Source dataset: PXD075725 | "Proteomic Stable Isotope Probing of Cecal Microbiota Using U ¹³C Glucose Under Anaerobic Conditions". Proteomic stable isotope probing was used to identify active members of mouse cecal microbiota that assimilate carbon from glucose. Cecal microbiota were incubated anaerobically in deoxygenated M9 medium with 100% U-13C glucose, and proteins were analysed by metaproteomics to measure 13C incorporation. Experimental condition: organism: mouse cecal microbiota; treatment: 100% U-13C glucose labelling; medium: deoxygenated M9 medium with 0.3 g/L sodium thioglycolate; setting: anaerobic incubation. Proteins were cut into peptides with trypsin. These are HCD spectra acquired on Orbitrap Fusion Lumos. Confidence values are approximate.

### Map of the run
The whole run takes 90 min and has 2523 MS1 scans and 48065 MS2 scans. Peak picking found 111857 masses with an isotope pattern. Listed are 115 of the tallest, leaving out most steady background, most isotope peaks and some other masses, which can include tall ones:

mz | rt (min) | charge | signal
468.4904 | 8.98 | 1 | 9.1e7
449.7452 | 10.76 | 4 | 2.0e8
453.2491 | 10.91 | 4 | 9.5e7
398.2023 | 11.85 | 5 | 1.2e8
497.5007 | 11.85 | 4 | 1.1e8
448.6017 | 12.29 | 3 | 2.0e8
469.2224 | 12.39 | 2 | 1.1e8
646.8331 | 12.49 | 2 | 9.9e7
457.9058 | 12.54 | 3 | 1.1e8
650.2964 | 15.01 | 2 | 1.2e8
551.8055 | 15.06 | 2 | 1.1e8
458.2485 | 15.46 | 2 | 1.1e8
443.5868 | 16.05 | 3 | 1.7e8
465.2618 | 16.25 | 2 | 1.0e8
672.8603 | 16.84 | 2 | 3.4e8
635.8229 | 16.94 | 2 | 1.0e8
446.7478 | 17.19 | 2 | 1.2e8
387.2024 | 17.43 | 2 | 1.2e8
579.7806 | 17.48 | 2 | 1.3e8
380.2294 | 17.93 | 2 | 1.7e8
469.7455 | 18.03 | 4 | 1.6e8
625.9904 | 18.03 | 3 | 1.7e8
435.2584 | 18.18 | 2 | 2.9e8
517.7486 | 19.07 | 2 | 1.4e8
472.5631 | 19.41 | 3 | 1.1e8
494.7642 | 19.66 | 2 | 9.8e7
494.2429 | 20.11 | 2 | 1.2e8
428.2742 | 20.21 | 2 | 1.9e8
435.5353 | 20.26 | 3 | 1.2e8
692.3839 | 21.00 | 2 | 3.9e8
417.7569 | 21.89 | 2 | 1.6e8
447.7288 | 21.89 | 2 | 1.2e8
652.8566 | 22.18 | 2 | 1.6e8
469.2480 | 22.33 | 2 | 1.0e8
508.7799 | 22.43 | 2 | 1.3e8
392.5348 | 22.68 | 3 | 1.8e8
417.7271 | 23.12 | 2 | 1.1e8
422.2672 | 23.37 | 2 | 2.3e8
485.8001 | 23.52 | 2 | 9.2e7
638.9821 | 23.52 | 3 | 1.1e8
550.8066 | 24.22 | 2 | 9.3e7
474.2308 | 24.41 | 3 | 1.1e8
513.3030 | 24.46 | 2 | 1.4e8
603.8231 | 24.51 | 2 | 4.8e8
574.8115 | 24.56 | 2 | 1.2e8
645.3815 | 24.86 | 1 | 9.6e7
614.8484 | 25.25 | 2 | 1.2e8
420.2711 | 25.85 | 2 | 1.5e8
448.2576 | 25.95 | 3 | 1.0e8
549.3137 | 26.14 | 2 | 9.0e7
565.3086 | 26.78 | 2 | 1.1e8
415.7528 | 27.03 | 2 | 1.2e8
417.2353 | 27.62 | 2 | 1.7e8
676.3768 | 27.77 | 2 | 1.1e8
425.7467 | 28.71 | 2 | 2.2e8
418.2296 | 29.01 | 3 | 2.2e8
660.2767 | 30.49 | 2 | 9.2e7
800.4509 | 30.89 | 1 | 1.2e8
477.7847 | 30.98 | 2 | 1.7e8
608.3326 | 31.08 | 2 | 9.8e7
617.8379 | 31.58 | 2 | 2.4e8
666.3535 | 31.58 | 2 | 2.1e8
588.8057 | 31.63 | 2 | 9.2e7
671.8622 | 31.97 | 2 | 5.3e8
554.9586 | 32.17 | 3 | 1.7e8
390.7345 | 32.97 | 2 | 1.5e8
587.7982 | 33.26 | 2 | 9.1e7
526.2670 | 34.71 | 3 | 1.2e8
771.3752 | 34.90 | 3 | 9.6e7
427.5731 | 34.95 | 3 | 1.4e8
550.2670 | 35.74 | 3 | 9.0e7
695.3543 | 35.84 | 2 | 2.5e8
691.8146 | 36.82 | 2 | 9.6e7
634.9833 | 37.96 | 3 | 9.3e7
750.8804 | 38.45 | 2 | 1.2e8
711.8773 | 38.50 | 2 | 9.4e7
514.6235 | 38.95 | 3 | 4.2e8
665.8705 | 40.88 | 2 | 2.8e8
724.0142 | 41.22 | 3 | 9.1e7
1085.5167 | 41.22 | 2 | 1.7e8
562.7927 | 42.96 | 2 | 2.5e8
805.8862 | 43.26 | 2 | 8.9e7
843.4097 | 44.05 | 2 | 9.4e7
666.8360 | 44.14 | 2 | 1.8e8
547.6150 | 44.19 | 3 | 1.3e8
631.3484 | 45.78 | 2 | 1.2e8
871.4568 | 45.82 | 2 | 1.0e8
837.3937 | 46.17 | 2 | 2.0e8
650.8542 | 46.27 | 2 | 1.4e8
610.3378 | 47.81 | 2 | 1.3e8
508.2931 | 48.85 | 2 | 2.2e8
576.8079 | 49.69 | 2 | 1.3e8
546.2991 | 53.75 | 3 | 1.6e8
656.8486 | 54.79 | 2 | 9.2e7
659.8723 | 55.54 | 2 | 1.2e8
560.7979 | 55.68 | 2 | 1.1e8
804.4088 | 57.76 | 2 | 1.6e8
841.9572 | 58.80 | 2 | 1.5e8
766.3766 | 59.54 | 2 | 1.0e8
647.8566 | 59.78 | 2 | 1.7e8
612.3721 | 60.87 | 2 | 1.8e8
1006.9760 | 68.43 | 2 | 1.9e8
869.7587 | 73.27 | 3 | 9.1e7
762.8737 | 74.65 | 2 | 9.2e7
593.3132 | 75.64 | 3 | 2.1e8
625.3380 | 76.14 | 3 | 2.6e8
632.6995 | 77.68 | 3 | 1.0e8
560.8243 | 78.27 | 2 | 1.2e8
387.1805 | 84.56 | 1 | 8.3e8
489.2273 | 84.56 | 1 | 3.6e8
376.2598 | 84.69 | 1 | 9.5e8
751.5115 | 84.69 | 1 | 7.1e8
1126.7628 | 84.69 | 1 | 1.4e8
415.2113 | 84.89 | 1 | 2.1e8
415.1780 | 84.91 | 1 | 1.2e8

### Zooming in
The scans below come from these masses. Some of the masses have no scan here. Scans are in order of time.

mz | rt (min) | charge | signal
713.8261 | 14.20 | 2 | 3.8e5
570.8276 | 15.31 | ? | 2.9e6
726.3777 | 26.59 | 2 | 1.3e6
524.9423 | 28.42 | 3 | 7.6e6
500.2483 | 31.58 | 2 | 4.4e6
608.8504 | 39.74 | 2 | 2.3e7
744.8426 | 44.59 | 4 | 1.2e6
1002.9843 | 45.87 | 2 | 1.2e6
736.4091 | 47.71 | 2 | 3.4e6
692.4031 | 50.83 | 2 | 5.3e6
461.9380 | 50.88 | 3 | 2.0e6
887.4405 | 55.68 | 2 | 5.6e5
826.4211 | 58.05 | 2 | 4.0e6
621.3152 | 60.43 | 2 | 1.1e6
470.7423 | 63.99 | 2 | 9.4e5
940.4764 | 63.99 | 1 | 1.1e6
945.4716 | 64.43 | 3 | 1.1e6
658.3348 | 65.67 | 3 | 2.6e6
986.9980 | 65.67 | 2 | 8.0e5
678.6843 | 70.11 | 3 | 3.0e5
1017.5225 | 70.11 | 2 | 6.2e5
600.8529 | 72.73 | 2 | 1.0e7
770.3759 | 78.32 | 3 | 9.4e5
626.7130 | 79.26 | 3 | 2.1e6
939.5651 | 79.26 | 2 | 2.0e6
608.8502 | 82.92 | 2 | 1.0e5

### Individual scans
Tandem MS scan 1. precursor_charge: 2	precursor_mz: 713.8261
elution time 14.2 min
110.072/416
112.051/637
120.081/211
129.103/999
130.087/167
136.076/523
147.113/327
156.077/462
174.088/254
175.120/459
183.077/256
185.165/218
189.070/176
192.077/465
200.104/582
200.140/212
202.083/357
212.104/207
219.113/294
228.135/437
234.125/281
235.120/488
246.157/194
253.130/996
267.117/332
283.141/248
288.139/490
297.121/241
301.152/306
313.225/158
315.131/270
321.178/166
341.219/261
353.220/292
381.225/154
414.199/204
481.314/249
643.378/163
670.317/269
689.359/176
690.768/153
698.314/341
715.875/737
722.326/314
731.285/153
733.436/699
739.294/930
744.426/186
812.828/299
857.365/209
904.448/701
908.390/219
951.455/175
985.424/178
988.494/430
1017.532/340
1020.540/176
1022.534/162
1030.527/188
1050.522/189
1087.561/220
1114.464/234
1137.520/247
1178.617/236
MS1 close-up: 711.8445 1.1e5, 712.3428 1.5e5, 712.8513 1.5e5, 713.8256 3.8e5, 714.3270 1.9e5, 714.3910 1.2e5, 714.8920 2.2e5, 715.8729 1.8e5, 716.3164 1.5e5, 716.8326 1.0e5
Peak identities: 175.120: y1 | 857.365: y7 | 985.424: y8 | 1114.464: y9 | 200.104: b2 | 739.294: y6-NH3 | 183.077: b2-NH3 | 136.076: Y immonium
Rank 1: AQIEQTTSDYDR
Estimated probability: 0.99
Alternative assignments: none

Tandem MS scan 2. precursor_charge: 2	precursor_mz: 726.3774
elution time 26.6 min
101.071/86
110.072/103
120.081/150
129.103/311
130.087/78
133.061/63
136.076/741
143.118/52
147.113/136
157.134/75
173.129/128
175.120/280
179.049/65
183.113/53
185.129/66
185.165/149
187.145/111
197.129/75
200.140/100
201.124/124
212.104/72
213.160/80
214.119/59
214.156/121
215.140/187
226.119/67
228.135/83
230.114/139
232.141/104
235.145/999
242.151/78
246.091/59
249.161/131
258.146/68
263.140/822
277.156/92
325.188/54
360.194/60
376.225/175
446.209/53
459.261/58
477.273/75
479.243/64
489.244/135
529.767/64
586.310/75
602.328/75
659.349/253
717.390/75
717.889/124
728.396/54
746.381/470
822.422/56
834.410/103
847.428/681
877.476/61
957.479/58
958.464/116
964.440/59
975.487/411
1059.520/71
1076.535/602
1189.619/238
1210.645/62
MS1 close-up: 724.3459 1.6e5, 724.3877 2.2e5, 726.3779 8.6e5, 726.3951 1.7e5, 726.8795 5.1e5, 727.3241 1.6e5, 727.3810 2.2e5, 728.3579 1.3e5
Peak identities: 175.120: y1 | 489.244: y4 | 602.328: y5 | 659.349: y6 | 746.381: y7 | 847.428: y8 | 975.487: y9 | 1076.535: y10 | 1189.619: y11 | 263.140: b2 | 376.225: b3 | 477.273: b4 | 957.479: y9-H2O | 958.464: y9-NH3 | 479.243: y9-H2O++ | 529.767: y10-H2O++ | 586.310: y11-H2O++ | 459.261: b4-H2O | 235.145: a2 | 187.145: int LT-CO | 197.129: int LT-H2O | 200.140: int LN-CO | 212.104: int TQ-H2O | 215.140: int LT | 228.135: int LN | 230.114: int TQ | 249.161: int YL-CO | 258.146: int SGL | 277.156: int YL | 101.071: Q immonium | 136.076: Y immonium
Rank 1: VYLTQTSGLNAER
Estimated probability: 0.99
Alternative assignments: none

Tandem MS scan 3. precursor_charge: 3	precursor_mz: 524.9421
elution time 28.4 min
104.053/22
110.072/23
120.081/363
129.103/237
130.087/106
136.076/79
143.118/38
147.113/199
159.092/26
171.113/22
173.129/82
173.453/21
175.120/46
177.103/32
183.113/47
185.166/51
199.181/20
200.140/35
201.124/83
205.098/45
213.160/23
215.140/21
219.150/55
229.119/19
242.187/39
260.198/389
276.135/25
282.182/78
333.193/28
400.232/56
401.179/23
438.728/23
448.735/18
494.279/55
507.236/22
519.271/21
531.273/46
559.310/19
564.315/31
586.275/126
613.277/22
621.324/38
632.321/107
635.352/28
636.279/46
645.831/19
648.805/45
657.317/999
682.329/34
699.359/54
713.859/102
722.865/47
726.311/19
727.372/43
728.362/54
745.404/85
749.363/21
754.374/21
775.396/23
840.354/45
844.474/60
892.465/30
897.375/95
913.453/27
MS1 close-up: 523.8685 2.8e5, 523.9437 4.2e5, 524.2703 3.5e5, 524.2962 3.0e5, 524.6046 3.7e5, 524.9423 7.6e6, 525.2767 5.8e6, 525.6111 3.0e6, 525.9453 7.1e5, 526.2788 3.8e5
Peak identities: 147.113: y1 | 260.198: y2 | 775.396: y6 | 494.279: y8++ | 586.275: b4 | 699.359: b5 | 913.453: b7 | 657.317: b10++ | 713.859: b11++ | 129.103: y1-H2O | 130.087: y1-NH3 | 242.187: y2-H2O | 682.329: b5-NH3 | 648.805: b10-NH3++ | 519.271: p-NH3+++ | 185.166: int LV-CO | 201.124: int DL-CO | 213.160: int LV | 229.119: int DL | 401.179: int DRE | 159.092: W immonium
Rank 1: RQWDLVDREDLK
Estimated probability: 0.99
Alternative assignments: none

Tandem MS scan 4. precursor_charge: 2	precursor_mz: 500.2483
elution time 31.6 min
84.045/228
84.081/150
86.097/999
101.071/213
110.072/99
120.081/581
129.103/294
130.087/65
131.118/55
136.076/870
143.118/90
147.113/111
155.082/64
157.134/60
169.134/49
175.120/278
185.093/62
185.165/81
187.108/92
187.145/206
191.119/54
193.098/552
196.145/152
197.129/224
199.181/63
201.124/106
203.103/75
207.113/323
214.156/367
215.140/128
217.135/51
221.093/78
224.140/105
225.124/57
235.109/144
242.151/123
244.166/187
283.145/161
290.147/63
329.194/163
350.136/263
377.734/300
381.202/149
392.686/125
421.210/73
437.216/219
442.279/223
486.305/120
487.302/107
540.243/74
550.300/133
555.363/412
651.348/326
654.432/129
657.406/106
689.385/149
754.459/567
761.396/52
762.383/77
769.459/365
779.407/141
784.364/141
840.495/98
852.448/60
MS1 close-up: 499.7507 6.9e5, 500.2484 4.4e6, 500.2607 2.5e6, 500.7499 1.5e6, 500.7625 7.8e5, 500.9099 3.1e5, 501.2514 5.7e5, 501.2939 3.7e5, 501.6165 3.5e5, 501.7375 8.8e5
Peak identities: 175.120: y1 | 290.147: y2 | 437.216: y3 | 550.300: y4 | 651.348: y5 | 779.407: y6 | 221.093: b2 | 761.396: y6-H2O | 762.383: y6-NH3 | 381.202: y6-H2O++ | 193.098: a2 | 84.045: Q-NH3 immonium | 86.097: L/I immonium | 101.071: Q immonium | 120.081: F immonium | 136.076: Y immonium
Rank 1: GYQTIFDR
Estimated probability: 0.99
Alternative assignments: none

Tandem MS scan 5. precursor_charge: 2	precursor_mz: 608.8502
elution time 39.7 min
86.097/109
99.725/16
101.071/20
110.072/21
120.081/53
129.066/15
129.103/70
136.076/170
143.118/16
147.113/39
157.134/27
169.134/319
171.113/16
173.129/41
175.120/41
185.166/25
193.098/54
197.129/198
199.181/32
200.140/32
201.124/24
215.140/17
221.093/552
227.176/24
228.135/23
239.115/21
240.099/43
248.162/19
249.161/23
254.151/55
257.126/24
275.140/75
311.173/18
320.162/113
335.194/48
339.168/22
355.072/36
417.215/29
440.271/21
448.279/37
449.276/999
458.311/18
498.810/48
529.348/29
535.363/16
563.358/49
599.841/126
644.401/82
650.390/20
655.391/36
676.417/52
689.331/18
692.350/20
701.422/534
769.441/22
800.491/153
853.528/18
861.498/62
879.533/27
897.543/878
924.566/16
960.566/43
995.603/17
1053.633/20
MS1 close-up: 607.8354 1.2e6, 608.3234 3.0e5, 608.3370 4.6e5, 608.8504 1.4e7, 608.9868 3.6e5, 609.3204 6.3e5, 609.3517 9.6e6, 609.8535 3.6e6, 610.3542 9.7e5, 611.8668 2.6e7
Peak identities: 147.113: y1 | 248.162: y2 | 335.194: y3 | 448.279: y4 | 644.401: y6 | 701.422: y7 | 800.491: y8 | 897.543: y9 | 449.276: y9++ | 498.810: y10++ | 1053.633: y11 | 221.093: b2 | 320.162: b3 | 417.215: b4 | 129.103: y1-H2O | 879.533: y9-H2O | 440.271: y9-H2O++ | 193.098: a2 | 169.134: int VP-CO | 173.129: int LS-CO | 197.129: int VP | 201.124: int LS | 254.151: int GVP | 563.358: int PVGPVL | 86.097: L/I immonium | 136.076: Y immonium
Rank 1: YGVPVGPVLSTK
Estimated probability: 0.99
Alternative assignments: none
Likely interfering peptide: QQVGQFAALVR/2 at m/z 608.84, with 175.120: y1 | 257.126: b2 | 458.311: y4 | 529.348: y5 | 676.417: y6 | 861.498: y8 | 960.566: y9

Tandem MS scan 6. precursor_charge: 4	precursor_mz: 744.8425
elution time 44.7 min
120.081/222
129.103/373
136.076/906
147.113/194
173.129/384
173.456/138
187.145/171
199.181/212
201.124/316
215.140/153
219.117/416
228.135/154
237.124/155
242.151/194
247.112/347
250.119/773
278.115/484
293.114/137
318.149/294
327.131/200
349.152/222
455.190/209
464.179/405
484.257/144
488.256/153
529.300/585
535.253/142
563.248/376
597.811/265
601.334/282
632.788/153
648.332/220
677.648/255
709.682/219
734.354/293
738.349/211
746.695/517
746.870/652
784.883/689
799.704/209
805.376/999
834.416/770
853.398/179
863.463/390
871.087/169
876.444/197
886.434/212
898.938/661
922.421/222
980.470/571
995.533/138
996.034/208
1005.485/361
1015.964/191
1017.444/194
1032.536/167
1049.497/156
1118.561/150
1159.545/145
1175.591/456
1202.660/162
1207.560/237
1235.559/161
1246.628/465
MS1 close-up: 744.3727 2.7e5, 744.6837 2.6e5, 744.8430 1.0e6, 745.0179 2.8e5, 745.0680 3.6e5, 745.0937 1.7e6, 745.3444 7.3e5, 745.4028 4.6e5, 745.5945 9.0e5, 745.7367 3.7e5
Peak identities: 147.113: y1 | 597.811: y9++ | 734.354: y12++ | 784.883: y13++ | 834.416: y14++ | 898.938: y15++ | 980.470: y16++ | 1207.560: y20++ | 805.376: y20+++ | 278.115: b2 | 349.152: b3 | 464.179: b4 | 563.248: b5 | 129.103: y1-H2O | 250.119: a2 | 535.253: a5 | 173.129: int VT-CO | 201.124: int VT | 293.114: int YE | 327.131: int PND | 455.190: int PNDQ | 136.076: Y immonium
Rank 1: NYADVPNDQYEVTSADIRDEYNKEK
Estimated probability: 0.90
Alternative assignments: none

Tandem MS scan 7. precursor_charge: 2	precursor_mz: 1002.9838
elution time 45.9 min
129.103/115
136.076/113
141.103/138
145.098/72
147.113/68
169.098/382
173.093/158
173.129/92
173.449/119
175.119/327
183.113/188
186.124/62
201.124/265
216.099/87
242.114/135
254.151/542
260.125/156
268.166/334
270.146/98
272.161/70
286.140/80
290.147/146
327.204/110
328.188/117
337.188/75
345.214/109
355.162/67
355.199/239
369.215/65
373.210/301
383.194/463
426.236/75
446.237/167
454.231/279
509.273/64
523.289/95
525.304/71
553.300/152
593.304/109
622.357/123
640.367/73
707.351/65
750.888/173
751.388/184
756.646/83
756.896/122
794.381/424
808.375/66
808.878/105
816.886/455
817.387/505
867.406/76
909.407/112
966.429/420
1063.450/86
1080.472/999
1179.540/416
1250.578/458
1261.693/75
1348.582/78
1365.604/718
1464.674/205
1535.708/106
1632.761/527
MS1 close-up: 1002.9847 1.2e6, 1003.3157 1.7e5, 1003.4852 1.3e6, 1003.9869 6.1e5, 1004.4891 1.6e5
Peak identities: 175.119: y1 | 290.147: y2 | 446.237: y4 | 593.304: y5 | 707.351: y6 | 794.381: y7 | 909.407: y8 | 966.429: y9 | 1080.472: y10 | 1179.540: y11 | 1250.578: y12 | 1365.604: y13 | 1464.674: y14 | 1535.708: y15 | 1632.761: y16 | 816.886: y16++ | 867.406: y17++ | 201.124: b2 | 272.161: b3 | 373.210: b4 | 640.367: b7 | 1063.450: y10-NH3 | 1348.582: y13-NH3 | 808.375: y16-NH3++ | 183.113: b2-H2O | 254.151: b3-H2O | 355.199: b4-H2O | 523.289: b6-H2O | 622.357: b7-H2O | 173.129: a2 | 345.214: a4 | 141.103: int PA-CO | 145.098: int AT-CO | 169.098: int PA | 173.093: int AT | 242.114: int SAT-H2O | 260.125: int SAT | 268.166: int PAV | 270.146: int ATP | 286.140: int AVD | 369.215: int TPAV | 383.194: int PAVD | 454.231: int PAVDA | 553.300: int PAVDAV | 808.878: y16-NH3++ isotope | 817.387: y16++ isotope
Rank 1: LSATPAVDAVNGDSNFGVDR
Estimated probability: 0.99
Alternative assignments: none

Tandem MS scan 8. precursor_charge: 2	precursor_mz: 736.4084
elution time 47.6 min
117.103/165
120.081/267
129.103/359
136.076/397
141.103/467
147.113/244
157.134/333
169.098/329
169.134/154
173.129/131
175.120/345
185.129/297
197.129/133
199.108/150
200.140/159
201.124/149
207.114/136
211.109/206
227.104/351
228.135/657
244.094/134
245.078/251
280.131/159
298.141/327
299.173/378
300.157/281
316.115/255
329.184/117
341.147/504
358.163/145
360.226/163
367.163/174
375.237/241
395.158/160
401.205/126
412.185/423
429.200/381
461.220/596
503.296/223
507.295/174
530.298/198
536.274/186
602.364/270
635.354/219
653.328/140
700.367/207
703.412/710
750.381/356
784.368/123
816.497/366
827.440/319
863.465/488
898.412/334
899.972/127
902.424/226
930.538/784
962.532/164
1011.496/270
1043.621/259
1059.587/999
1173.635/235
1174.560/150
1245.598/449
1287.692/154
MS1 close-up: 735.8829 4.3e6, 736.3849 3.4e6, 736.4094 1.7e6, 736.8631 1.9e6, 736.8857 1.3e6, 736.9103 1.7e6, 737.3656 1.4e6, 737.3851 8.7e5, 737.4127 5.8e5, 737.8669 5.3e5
Peak identities: 175.120: y1 | 375.237: y3 | 503.296: y4 | 602.364: y5 | 703.412: y6 | 816.497: y7 | 930.538: y8 | 1043.621: y9 | 1287.692: y11 | 185.129: b2 | 300.157: b3 | 429.200: b4 | 157.134: a2 | 401.205: a4 | 316.115: int ADE | 329.184: int NLT | 358.163: int DEL
Rank 1: IADELNLTVQTVR
Estimated probability: 0.99
Alternative assignments: none

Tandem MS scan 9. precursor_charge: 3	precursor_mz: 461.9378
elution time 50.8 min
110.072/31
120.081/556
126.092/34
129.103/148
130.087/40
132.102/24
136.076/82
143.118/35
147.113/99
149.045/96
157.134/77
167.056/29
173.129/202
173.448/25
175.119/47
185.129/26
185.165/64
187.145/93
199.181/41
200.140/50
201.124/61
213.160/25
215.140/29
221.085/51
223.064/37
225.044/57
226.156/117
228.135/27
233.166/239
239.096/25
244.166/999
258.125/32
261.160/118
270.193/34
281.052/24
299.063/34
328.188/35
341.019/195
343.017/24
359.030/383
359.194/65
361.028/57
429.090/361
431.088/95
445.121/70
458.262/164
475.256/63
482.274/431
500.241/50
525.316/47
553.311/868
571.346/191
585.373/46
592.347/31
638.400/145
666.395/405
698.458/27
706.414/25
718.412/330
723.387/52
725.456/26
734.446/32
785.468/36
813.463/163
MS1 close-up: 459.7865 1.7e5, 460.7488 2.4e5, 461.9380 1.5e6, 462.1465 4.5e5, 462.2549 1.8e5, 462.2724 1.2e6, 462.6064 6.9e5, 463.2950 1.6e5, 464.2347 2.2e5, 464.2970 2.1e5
Peak identities: 147.113: y1 | 244.166: y2 | 359.194: y3 | 458.262: y4 | 571.346: y5 | 718.412: y6 | 270.193: b2 | 482.274: b4 | 553.311: b5 | 666.395: b6 | 813.463: b7 | 129.103: y1-H2O | 130.087: y1-NH3 | 226.156: y2-H2O | 175.119: b3-H2O++ | 525.316: a5 | 638.400: a6 | 785.468: a7 | 157.134: int AI-CO | 185.129: int AI | 185.165: int IV-CO | 213.160: int IV | 233.166: int IF-CO | 261.160: int IF | 328.188: int IVD | 475.256: int FIVD | 120.081: F immonium
Rank 1: RIPDAIFIVDPK
Estimated probability: 0.75
Alternative assignments: RLPDAIFIVDPK, probability 0.20
Mass alone cannot separate the I and L versions.

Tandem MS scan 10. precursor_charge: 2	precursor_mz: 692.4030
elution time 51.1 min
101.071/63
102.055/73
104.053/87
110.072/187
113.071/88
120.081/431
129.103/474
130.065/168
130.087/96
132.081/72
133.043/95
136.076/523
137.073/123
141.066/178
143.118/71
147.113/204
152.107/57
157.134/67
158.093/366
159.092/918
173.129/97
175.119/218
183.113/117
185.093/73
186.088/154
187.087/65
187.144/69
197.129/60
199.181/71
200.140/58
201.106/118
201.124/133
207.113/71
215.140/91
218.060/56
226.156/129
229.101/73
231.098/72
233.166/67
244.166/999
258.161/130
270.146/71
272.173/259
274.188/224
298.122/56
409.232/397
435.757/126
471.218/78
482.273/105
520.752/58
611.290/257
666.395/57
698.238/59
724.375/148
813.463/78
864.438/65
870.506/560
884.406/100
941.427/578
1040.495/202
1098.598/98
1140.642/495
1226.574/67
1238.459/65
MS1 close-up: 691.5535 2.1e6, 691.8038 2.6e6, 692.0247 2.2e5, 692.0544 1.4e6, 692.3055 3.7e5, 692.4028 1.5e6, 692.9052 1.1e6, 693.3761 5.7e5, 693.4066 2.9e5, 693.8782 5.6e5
Peak identities: 147.113: y1 | 244.166: y2 | 482.273: b4 | 666.395: b6 | 813.463: b7 | 1140.642: b10 | 129.103: y1-H2O | 130.087: y1-NH3 | 226.156: y2-H2O | 120.081: F immonium
Rank 1: RIPDAIFIVDPK
Estimated probability: 0.70
Alternative assignments: RLPDAIFIVDPK, probability 0.20
Mass alone cannot separate the I and L versions.

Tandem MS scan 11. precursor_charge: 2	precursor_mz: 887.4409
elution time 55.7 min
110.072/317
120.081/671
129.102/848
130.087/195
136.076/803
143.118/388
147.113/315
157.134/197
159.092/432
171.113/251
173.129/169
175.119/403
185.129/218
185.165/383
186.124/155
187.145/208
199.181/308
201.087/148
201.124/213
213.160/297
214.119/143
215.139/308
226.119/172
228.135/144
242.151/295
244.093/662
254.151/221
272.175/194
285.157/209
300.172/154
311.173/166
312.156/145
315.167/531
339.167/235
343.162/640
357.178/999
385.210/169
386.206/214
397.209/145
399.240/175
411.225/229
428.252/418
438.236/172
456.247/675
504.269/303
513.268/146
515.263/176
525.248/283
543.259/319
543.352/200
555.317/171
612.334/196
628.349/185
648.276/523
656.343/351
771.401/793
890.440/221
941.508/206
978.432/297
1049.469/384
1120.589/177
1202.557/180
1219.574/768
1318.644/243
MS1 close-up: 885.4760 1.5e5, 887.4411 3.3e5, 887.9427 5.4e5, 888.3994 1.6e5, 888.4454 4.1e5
Peak identities: 648.276: y6 | 978.432: y10 | 1049.469: y11 | 1219.574: y13 | 1318.644: y14 | 244.093: b3 | 343.162: b4 | 456.247: b5 | 555.317: b6 | 612.334: b7 | 1202.557: y13-NH3 | 438.236: b5-H2O | 315.167: a4 | 428.252: a5 | 242.151: int GIA | 385.210: int GDVL | 110.072: H immonium | 120.081: F immonium
Rank 1: AGDVLVGIASSGVHSNGFS
Estimated probability: 0.90
Alternative assignments: none

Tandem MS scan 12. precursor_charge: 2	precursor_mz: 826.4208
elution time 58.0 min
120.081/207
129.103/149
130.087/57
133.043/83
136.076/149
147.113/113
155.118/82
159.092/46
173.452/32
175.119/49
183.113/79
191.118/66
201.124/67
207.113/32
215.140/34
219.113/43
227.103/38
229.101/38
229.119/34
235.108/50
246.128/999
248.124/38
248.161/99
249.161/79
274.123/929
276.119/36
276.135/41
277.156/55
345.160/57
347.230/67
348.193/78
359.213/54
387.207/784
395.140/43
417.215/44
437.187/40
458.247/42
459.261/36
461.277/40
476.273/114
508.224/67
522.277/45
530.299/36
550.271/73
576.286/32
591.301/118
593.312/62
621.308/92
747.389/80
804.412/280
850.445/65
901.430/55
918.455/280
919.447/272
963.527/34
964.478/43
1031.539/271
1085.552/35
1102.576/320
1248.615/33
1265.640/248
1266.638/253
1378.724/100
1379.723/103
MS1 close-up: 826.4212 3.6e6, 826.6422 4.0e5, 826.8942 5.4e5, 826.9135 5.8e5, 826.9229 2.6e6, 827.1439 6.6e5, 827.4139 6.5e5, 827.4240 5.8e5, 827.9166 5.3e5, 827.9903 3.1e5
Peak identities: no ion series assigned
Rank 1: none found

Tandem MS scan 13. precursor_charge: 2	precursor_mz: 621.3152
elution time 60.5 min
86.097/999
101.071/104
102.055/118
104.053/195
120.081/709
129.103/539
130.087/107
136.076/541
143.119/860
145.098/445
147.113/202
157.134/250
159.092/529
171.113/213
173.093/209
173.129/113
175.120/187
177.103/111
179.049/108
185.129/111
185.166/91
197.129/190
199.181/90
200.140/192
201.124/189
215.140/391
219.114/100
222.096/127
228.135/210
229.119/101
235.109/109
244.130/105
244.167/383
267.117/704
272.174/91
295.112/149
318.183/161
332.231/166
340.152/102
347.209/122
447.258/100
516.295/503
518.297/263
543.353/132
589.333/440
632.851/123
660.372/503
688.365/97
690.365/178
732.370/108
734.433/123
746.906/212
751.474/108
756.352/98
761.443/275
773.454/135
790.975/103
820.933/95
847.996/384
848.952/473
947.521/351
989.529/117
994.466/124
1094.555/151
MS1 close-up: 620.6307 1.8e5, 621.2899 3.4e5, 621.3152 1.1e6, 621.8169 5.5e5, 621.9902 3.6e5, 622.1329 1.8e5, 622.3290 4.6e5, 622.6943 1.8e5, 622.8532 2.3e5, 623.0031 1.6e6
Peak identities: 147.113: y1 | 761.443: y7 | 947.521: y8 | 295.112: b2 | 129.103: y1-H2O | 130.087: y1-NH3 | 267.117: a2 | 86.097: L/I immonium | 102.055: E immonium | 104.053: M immonium | 136.076: Y immonium | 159.092: W immonium
Rank 1: MYWTLELASK
Estimated probability: 0.90
Alternative assignments: none

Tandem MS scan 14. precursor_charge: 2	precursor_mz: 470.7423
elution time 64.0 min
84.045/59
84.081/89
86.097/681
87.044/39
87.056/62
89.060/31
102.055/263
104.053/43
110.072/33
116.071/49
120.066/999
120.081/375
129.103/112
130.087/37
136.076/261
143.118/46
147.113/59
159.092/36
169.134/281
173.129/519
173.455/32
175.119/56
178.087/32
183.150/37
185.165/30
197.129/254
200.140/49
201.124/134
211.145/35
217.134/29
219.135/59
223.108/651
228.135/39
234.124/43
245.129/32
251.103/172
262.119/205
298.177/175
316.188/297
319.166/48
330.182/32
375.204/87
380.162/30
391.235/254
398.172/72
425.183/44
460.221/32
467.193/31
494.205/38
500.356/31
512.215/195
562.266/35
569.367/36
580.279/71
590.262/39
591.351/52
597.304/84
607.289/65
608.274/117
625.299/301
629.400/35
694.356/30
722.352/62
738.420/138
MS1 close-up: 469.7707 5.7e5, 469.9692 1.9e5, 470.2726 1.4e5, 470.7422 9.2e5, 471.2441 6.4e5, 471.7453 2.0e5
Peak identities: 120.066: y1 | 219.135: y2 | 316.188: y3 | 251.103: b2 | 398.172: b3 | 512.215: b4 | 625.299: b5 | 722.352: b6 | 102.055: y1-H2O | 201.124: y2-H2O | 298.177: y3-H2O | 380.162: b3-H2O | 494.205: b4-H2O | 607.289: b5-H2O | 608.274: b5-NH3 | 223.108: a2 | 597.304: a5 | 694.356: a6 | 169.134: int PV-CO | 183.150: int LP-CO | 197.129: int PV | 200.140: int NL-CO | 211.145: int LP | 228.135: int NL | 234.124: int FN-CO | 262.119: int FN | 375.204: int FNL | 425.183: int YFN | 86.097: L/I immonium | 87.056: N immonium | 120.081: F immonium | 136.076: Y immonium
Rank 1: SYFNLPVT
Estimated probability: 0.99
Alternative assignments: none

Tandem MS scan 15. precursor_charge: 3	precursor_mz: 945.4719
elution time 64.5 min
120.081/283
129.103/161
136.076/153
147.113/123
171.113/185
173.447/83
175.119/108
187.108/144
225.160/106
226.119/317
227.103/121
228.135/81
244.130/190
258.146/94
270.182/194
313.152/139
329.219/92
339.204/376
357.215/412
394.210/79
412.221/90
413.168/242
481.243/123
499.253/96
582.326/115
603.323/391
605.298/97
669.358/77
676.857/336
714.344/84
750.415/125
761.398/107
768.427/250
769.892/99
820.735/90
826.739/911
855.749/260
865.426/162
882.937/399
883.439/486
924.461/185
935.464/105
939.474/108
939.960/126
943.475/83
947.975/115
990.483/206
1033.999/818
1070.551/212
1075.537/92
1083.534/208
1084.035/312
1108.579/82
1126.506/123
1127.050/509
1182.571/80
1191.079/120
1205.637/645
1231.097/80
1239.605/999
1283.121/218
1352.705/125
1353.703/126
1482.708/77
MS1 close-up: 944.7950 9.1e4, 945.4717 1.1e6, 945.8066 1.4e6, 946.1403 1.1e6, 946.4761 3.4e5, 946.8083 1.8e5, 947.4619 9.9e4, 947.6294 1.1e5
Peak identities: 147.113: y1 | 605.298: y5 | 761.398: y6 | 924.461: y7 | 1108.579: y9 | 1205.637: y10 | 603.323: y10++ | 1352.705: y11 | 676.857: y11++ | 769.892: y13++ | 882.937: y15++ | 939.960: y16++ | 990.483: y17++ | 1033.999: y18++ | 1083.534: y19++ | 1127.050: y20++ | 1191.079: y21++ | 1239.605: y22++ | 1283.121: y23++ | 855.749: y23+++ | 171.113: b2 | 270.182: b3 | 357.215: b4 | 582.326: b6 | 669.358: b7 | 768.427: b8 | 1070.551: b11 | 1482.708: b15 | 129.103: y1-H2O | 258.146: y2-H2O | 1182.571: y21-NH3++ | 1231.097: y22-NH3++ | 339.204: b4-H2O | 750.415: b8-H2O | 329.219: a4 | 939.474: p-H2O+++ | 187.108: int VS | 226.119: int PQ | 227.103: int PE | 244.130: int GVS | 313.152: int SPQ | 412.221: int VSPQ | 413.168: int PEAD | 499.253: int PQSVS | 120.081: F immonium | 136.076: Y immonium | 883.439: y15++ isotope | 1084.035: y19++ isotope | 1353.703: y11 isotope
Rank 1: IGVSPQSVSTNPEADFPALYRPMTEK
Estimated probability: 0.99
Alternative assignments: none

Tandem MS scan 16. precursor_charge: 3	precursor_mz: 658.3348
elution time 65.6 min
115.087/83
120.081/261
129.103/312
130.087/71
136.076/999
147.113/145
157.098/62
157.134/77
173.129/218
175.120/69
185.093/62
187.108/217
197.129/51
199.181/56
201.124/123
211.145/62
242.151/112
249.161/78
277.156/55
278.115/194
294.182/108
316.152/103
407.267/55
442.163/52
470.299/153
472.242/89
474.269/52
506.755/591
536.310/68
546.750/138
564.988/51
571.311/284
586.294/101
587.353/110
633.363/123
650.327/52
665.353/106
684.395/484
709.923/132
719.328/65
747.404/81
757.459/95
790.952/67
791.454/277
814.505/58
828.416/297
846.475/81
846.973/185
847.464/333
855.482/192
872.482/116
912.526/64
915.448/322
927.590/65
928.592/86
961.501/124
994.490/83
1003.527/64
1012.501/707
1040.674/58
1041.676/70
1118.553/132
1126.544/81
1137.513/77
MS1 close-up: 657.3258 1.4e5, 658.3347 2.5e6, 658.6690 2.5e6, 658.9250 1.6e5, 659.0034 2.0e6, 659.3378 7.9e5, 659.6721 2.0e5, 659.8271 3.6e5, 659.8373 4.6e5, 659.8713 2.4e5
Peak identities: 147.113: y1 | 294.182: y2 | 407.267: y3 | 536.310: y4 | 665.353: y5 | 828.416: y6 | 915.448: y7 | 1012.501: y8 | 506.755: y8++ | 1126.544: y9 | 472.242: b4 | 571.311: b5 | 684.395: b6 | 847.464: b7 | 961.501: b8 | 129.103: y1-H2O | 130.087: y1-NH3 | 277.156: y2-NH3 | 994.490: y8-H2O | 187.108: a2 | 157.098: int PS-CO | 185.093: int PS | 278.115: int YN | 470.299: int KEVI | 719.328: int PSYEEL | 120.081: F immonium | 136.076: Y immonium
Rank 1: DVKEVIYNPSYEELFK
Estimated probability: 0.99
Alternative assignments: none

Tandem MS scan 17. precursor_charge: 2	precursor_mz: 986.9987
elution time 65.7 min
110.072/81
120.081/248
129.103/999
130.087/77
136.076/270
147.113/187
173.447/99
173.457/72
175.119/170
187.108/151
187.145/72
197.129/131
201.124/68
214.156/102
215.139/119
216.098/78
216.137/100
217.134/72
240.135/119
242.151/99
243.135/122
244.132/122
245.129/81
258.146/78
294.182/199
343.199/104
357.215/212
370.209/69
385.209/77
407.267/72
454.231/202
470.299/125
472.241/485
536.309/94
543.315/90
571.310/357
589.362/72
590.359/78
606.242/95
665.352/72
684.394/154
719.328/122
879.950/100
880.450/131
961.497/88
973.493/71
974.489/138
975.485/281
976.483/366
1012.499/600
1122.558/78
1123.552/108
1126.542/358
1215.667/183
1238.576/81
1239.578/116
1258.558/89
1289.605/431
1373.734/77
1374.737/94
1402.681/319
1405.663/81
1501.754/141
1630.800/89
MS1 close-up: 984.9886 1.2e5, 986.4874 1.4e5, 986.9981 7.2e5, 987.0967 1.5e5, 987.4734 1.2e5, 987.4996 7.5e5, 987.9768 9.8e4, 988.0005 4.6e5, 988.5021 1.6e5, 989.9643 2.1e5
The same neutral mass as scan 16, in a different charge state and at about the same time. The peaks in common include that scan's b8, y1, y2, y3, y4, y5, y8 and y9.
Peak identities: 147.113: y1 | 294.182: y2 | 407.267: y3 | 536.309: y4 | 665.352: y5 | 1012.499: y8 | 1126.542: y9 | 1289.605: y10 | 1402.681: y11 | 1501.754: y12 | 1630.800: y13 | 879.950: y14++ | 343.199: b3 | 472.241: b4 | 571.310: b5 | 684.394: b6 | 961.497: b8 | 129.103: y1-H2O | 130.087: y1-NH3 | 454.231: b4-H2O | 187.108: a2 | 543.315: a5 | 215.139: int EL-CO | 240.135: int KE-H2O | 243.135: int EL | 258.146: int KE | 357.215: int VKE | 470.299: int KEVI | 606.242: int PSYEE | 719.328: int PSYEEL | 120.081: F immonium | 136.076: Y immonium | 880.450: y14++ isotope
Rank 1: DVKEVIYNPSYEELFK
Estimated probability: 0.99
Alternative assignments: none

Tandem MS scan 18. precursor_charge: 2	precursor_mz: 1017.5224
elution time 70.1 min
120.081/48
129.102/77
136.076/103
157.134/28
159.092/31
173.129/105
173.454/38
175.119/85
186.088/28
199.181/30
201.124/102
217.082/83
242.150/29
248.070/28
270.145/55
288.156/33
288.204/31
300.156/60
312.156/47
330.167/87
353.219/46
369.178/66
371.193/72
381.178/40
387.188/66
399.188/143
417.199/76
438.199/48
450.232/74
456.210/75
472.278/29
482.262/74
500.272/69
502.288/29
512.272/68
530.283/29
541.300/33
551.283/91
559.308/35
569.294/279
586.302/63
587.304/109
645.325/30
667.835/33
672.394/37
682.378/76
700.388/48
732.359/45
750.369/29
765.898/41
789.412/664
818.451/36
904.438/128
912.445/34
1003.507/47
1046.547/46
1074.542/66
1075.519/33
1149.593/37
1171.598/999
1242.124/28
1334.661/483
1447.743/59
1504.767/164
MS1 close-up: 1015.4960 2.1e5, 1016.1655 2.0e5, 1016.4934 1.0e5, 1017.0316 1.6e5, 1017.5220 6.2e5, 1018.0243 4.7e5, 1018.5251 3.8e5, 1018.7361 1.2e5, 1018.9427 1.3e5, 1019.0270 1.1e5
Peak identities: 175.119: y1 | 450.232: y4 | 789.412: y7 | 904.438: y8 | 1003.507: y9 | 1074.542: y10 | 1171.598: y11 | 586.302: y11++ | 1334.661: y12 | 667.835: y12++ | 1447.743: y13 | 1504.767: y14 | 330.167: b3 | 417.199: b4 | 530.283: b5 | 587.304: b6 | 700.388: b7 | 312.156: b3-H2O | 399.188: b4-H2O | 512.272: b5-H2O | 569.294: b6-H2O | 682.378: b7-H2O | 502.288: a5 | 559.308: a6 | 672.394: a7 | 173.129: int IS-CO | 201.124: int IS | 217.082: int ES | 270.145: int ISS-H2O | 288.156: int ISS | 136.076: Y immonium
Rank 1: Q[Deamidated]ISSLGIYPAVDPLESTSR
Estimated probability: 0.99
Alternative assignments: none

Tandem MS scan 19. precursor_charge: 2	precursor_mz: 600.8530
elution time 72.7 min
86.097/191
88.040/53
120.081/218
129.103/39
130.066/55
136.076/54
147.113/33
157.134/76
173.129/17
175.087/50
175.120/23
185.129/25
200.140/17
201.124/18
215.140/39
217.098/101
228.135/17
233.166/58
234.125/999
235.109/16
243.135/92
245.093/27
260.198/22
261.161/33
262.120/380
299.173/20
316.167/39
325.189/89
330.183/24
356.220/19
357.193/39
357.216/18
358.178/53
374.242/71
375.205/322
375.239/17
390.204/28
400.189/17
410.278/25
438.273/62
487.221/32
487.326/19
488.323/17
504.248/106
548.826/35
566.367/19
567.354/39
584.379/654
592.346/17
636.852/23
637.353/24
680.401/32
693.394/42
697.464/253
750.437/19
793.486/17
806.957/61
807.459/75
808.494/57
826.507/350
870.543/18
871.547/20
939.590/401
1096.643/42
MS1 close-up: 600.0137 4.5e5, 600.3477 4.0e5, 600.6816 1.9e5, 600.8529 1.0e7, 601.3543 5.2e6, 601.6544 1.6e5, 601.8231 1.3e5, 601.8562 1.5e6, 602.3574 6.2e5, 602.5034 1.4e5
Peak identities: 147.113: y1 | 260.198: y2 | 374.242: y3 | 487.326: y4 | 584.379: y5 | 697.464: y6 | 826.507: y7 | 939.590: y8 | 262.120: b2 | 375.205: b3 | 504.248: b4 | 129.103: y1-H2O | 357.216: y3-NH3 | 567.354: y5-NH3 | 808.494: y7-H2O | 245.093: b2-NH3 | 357.193: b3-H2O | 358.178: b3-NH3 | 487.221: b4-NH3 | 234.125: a2 | 592.346: p-NH3++ | 200.140: int LN-CO | 215.140: int LE-CO | 228.135: int LN | 233.166: int FL-CO | 243.135: int LE | 261.161: int FL | 325.189: int PLN | 356.220: int LEI | 390.204: int FLE | 438.273: int IPLN | 86.097: L/I immonium | 120.081: F immonium
Rank 1: NFLEIPLNLK
Estimated probability: 0.99
Alternative assignments: none

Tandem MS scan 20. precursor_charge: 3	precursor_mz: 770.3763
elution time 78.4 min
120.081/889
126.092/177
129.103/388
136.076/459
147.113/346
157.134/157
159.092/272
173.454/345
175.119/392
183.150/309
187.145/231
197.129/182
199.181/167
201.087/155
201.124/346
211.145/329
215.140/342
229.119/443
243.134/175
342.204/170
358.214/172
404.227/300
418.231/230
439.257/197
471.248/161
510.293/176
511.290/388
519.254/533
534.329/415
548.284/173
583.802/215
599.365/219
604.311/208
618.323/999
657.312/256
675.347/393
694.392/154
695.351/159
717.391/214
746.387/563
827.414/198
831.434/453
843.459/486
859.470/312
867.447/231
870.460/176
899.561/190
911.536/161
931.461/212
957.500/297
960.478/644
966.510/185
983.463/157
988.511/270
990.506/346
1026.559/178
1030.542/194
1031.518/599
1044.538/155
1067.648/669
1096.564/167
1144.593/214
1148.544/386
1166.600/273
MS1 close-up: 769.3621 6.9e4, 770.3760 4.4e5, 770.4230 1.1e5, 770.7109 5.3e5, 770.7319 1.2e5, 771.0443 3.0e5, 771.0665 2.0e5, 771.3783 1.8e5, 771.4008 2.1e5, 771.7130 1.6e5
Peak identities: 147.113: y1 | 418.231: y4 | 604.311: y5 | 675.347: y6 | 746.387: y7 | 859.470: y8 | 988.511: y9 | 1148.544: y10 | 1030.542: b10 | 129.103: y1-H2O | 931.461: y17-H2O++ | 159.092: W immonium
Rank 1: DKDAVSSITLMC[Carbamidomethyl]EIAAWAAEK
Estimated probability: 0.90
Alternative assignments: none
Likely interfering peptide: IDLEGEPIVEALAENVVDTQR/3 at m/z 770.73, with 175.119: y1 | 229.119: b2 | 342.204: b3 | 404.227: y3 | 471.248: b4 | 519.254: y4 | 618.323: y5 | 657.312: b6 | 717.391: y6 | 831.434: y7 | 867.447: b8 | 960.478: y8 | 1031.518: y9 | 1144.593: y10 | 1166.600: b11

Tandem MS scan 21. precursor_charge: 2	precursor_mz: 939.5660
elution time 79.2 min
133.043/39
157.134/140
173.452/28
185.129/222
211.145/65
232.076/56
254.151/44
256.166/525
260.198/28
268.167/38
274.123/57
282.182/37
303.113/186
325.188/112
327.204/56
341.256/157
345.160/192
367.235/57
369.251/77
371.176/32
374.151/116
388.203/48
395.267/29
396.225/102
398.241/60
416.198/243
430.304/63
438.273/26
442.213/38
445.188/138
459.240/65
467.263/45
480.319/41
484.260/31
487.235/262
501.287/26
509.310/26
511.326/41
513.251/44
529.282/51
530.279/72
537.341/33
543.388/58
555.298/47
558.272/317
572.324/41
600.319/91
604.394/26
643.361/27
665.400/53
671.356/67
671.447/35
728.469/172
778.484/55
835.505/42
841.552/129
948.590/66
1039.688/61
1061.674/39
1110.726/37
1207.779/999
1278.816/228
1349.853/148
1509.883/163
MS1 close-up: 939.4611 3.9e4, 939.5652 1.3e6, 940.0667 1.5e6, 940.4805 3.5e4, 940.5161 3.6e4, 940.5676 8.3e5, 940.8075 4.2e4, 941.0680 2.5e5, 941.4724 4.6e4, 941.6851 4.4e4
Peak identities: 260.198: y2 | 430.304: y4 | 543.388: y5 | 671.447: y6 | 728.469: y7 | 841.552: y8 | 1039.688: y10 | 1110.726: y11 | 1207.779: y12 | 604.394: y12++ | 1278.816: y13 | 1349.853: y14 | 1509.883: y15 | 185.129: b2 | 256.166: b3 | 369.251: b4 | 529.282: b5 | 600.319: b6 | 671.356: b7 | 157.134: a2 | 341.256: a4 | 501.287: a5 | 572.324: a6 | 643.361: a7 | 232.076: int C[Carbamidomethyl]A | 268.167: int PAV | 274.123: int IC[Carbamidomethyl] | 303.113: int C[Carbamidomethyl]AA | 345.160: int AIC[Carbamidomethyl] | 367.235: int PAVV | 398.241: int VLGQ | 416.198: int AAIC[Carbamidomethyl] | 480.319: int PAVVL | 537.341: int PAVVLG | 133.043: C(cam) immonium
Rank 1: IAAIC[Carbamidomethyl]AAPAVVLGQLGLLK
Estimated probability: 0.99
Alternative assignments: none

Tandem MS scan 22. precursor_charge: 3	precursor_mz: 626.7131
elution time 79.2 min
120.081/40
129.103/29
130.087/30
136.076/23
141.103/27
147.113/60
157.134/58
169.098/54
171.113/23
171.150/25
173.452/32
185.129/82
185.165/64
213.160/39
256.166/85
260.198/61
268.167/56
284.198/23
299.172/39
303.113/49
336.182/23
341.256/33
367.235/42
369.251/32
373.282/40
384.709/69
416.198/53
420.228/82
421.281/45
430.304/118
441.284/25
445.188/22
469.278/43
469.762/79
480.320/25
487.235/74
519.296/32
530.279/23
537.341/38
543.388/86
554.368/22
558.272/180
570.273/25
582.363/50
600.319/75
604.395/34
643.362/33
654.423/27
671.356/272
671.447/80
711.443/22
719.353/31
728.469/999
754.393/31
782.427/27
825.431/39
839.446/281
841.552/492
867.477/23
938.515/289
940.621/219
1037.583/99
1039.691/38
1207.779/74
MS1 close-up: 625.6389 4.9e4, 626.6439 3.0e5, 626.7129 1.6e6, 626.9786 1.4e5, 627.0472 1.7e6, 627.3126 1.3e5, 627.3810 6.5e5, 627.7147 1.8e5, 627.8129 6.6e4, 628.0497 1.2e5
Same neutral mass as scan 21, at another charge and at about the same time. Shared peaks include scan 21's y4, y5, y6, y7, y8, y10, y12 and y12++.
Peak identities: 147.113: y1 | 260.198: y2 | 373.282: y3 | 430.304: y4 | 543.388: y5 | 671.447: y6 | 728.469: y7 | 841.552: y8 | 421.281: y8++ | 940.621: y9 | 1039.691: y10 | 1207.779: y12 | 604.395: y12++ | 185.129: b2 | 256.166: b3 | 369.251: b4 | 600.319: b6 | 671.356: b7 | 839.446: b9 | 938.515: b10 | 1037.583: b11 | 129.103: y1-H2O | 130.087: y1-NH3 | 654.423: y6-NH3 | 711.443: y7-NH3 | 157.134: a2 | 341.256: a4 | 643.362: a7 | 141.103: int AP-CO | 169.098: int AP | 171.113: int AV | 185.165: int VL-CO | 213.160: int VL | 268.167: int PAV | 284.198: int LGL | 299.172: int LGQ | 303.113: int C[Carbamidomethyl]AA | 367.235: int PAVV | 416.198: int AAIC[Carbamidomethyl] | 480.320: int PAVVL | 537.341: int PAVVLG
Rank 1: IAAIC[Carbamidomethyl]AAPAVVLGQLGLLK
Estimated probability: 0.99
Alternative assignments: none

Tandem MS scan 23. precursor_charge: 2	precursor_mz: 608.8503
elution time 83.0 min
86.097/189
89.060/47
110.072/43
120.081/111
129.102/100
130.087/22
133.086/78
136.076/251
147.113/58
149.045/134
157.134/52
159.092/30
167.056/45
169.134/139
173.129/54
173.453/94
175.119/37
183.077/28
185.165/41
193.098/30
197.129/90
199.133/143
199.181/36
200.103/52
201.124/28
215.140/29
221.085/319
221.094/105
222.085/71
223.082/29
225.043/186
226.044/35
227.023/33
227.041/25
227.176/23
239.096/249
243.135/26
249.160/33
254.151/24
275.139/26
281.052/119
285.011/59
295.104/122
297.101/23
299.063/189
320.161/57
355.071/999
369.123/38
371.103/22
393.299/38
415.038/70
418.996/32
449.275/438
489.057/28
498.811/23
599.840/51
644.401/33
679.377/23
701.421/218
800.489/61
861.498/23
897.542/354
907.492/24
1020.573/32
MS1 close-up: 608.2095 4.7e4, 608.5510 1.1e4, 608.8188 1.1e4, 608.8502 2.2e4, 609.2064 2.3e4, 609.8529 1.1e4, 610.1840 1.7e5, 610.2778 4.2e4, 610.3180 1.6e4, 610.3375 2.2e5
The same precursor as scan 5, but 43 min later. Shared peaks include that scan's b3, y1, y6, y7, y8, y9, y9++ and y10++.
Peak identities: 147.113: y1 | 644.401: y6 | 701.421: y7 | 800.489: y8 | 897.542: y9 | 449.275: y9++ | 498.811: y10++ | 221.094: b2 | 320.161: b3 | 129.102: y1-H2O | 130.087: y1-NH3 | 193.098: a2 | 254.151: int GVP | 86.097: L/I immonium | 136.076: Y immonium
Rank 1: YGVPVGPVLSTK
Estimated probability: 0.99
Alternative assignments: none

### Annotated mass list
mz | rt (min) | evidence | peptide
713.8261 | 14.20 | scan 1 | AQIEQTTSDYDR
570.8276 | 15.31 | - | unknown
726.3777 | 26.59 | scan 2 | VYLTQTSGLNAER
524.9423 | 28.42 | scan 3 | RQWDLVDREDLK
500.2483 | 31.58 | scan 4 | GYQTIFDR
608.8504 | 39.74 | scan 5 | YGVPVGPVLSTK
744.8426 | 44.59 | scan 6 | NYADVPNDQYEVTSADIRDEYNKEK
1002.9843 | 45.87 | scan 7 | LSATPAVDAVNGDSNFGVDR
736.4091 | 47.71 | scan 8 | IADELNLTVQTVR
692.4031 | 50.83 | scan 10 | RIPDAIFIVDPK (I or L uncertain)
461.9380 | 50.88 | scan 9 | RIPDAIFIVDPK (I or L uncertain)
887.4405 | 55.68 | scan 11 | AGDVLVGIASSGVHSNGFS
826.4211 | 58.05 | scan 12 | unknown
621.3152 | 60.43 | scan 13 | MYWTLELASK
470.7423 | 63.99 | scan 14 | SYFNLPVT
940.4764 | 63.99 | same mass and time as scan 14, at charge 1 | SYFNLPVT
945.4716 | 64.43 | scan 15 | IGVSPQSVSTNPEADFPALYRPMTEK
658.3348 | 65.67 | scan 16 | DVKEVIYNPSYEELFK
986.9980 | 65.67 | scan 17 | DVKEVIYNPSYEELFK
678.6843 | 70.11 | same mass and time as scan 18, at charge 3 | Q[Deamidated]ISSLGIYPAVDPLESTSR
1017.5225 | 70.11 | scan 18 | Q[Deamidated]ISSLGIYPAVDPLESTSR
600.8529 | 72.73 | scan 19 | NFLEIPLNLK
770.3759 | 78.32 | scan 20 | DKDAVSSITLMC[Carbamidomethyl]EIAAWAAEK
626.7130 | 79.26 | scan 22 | IAAIC[Carbamidomethyl]AAPAVVLGQLGLLK
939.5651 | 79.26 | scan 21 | IAAIC[Carbamidomethyl]AAPAVVLGQLGLLK
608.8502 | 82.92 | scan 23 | YGVPVGPVLSTK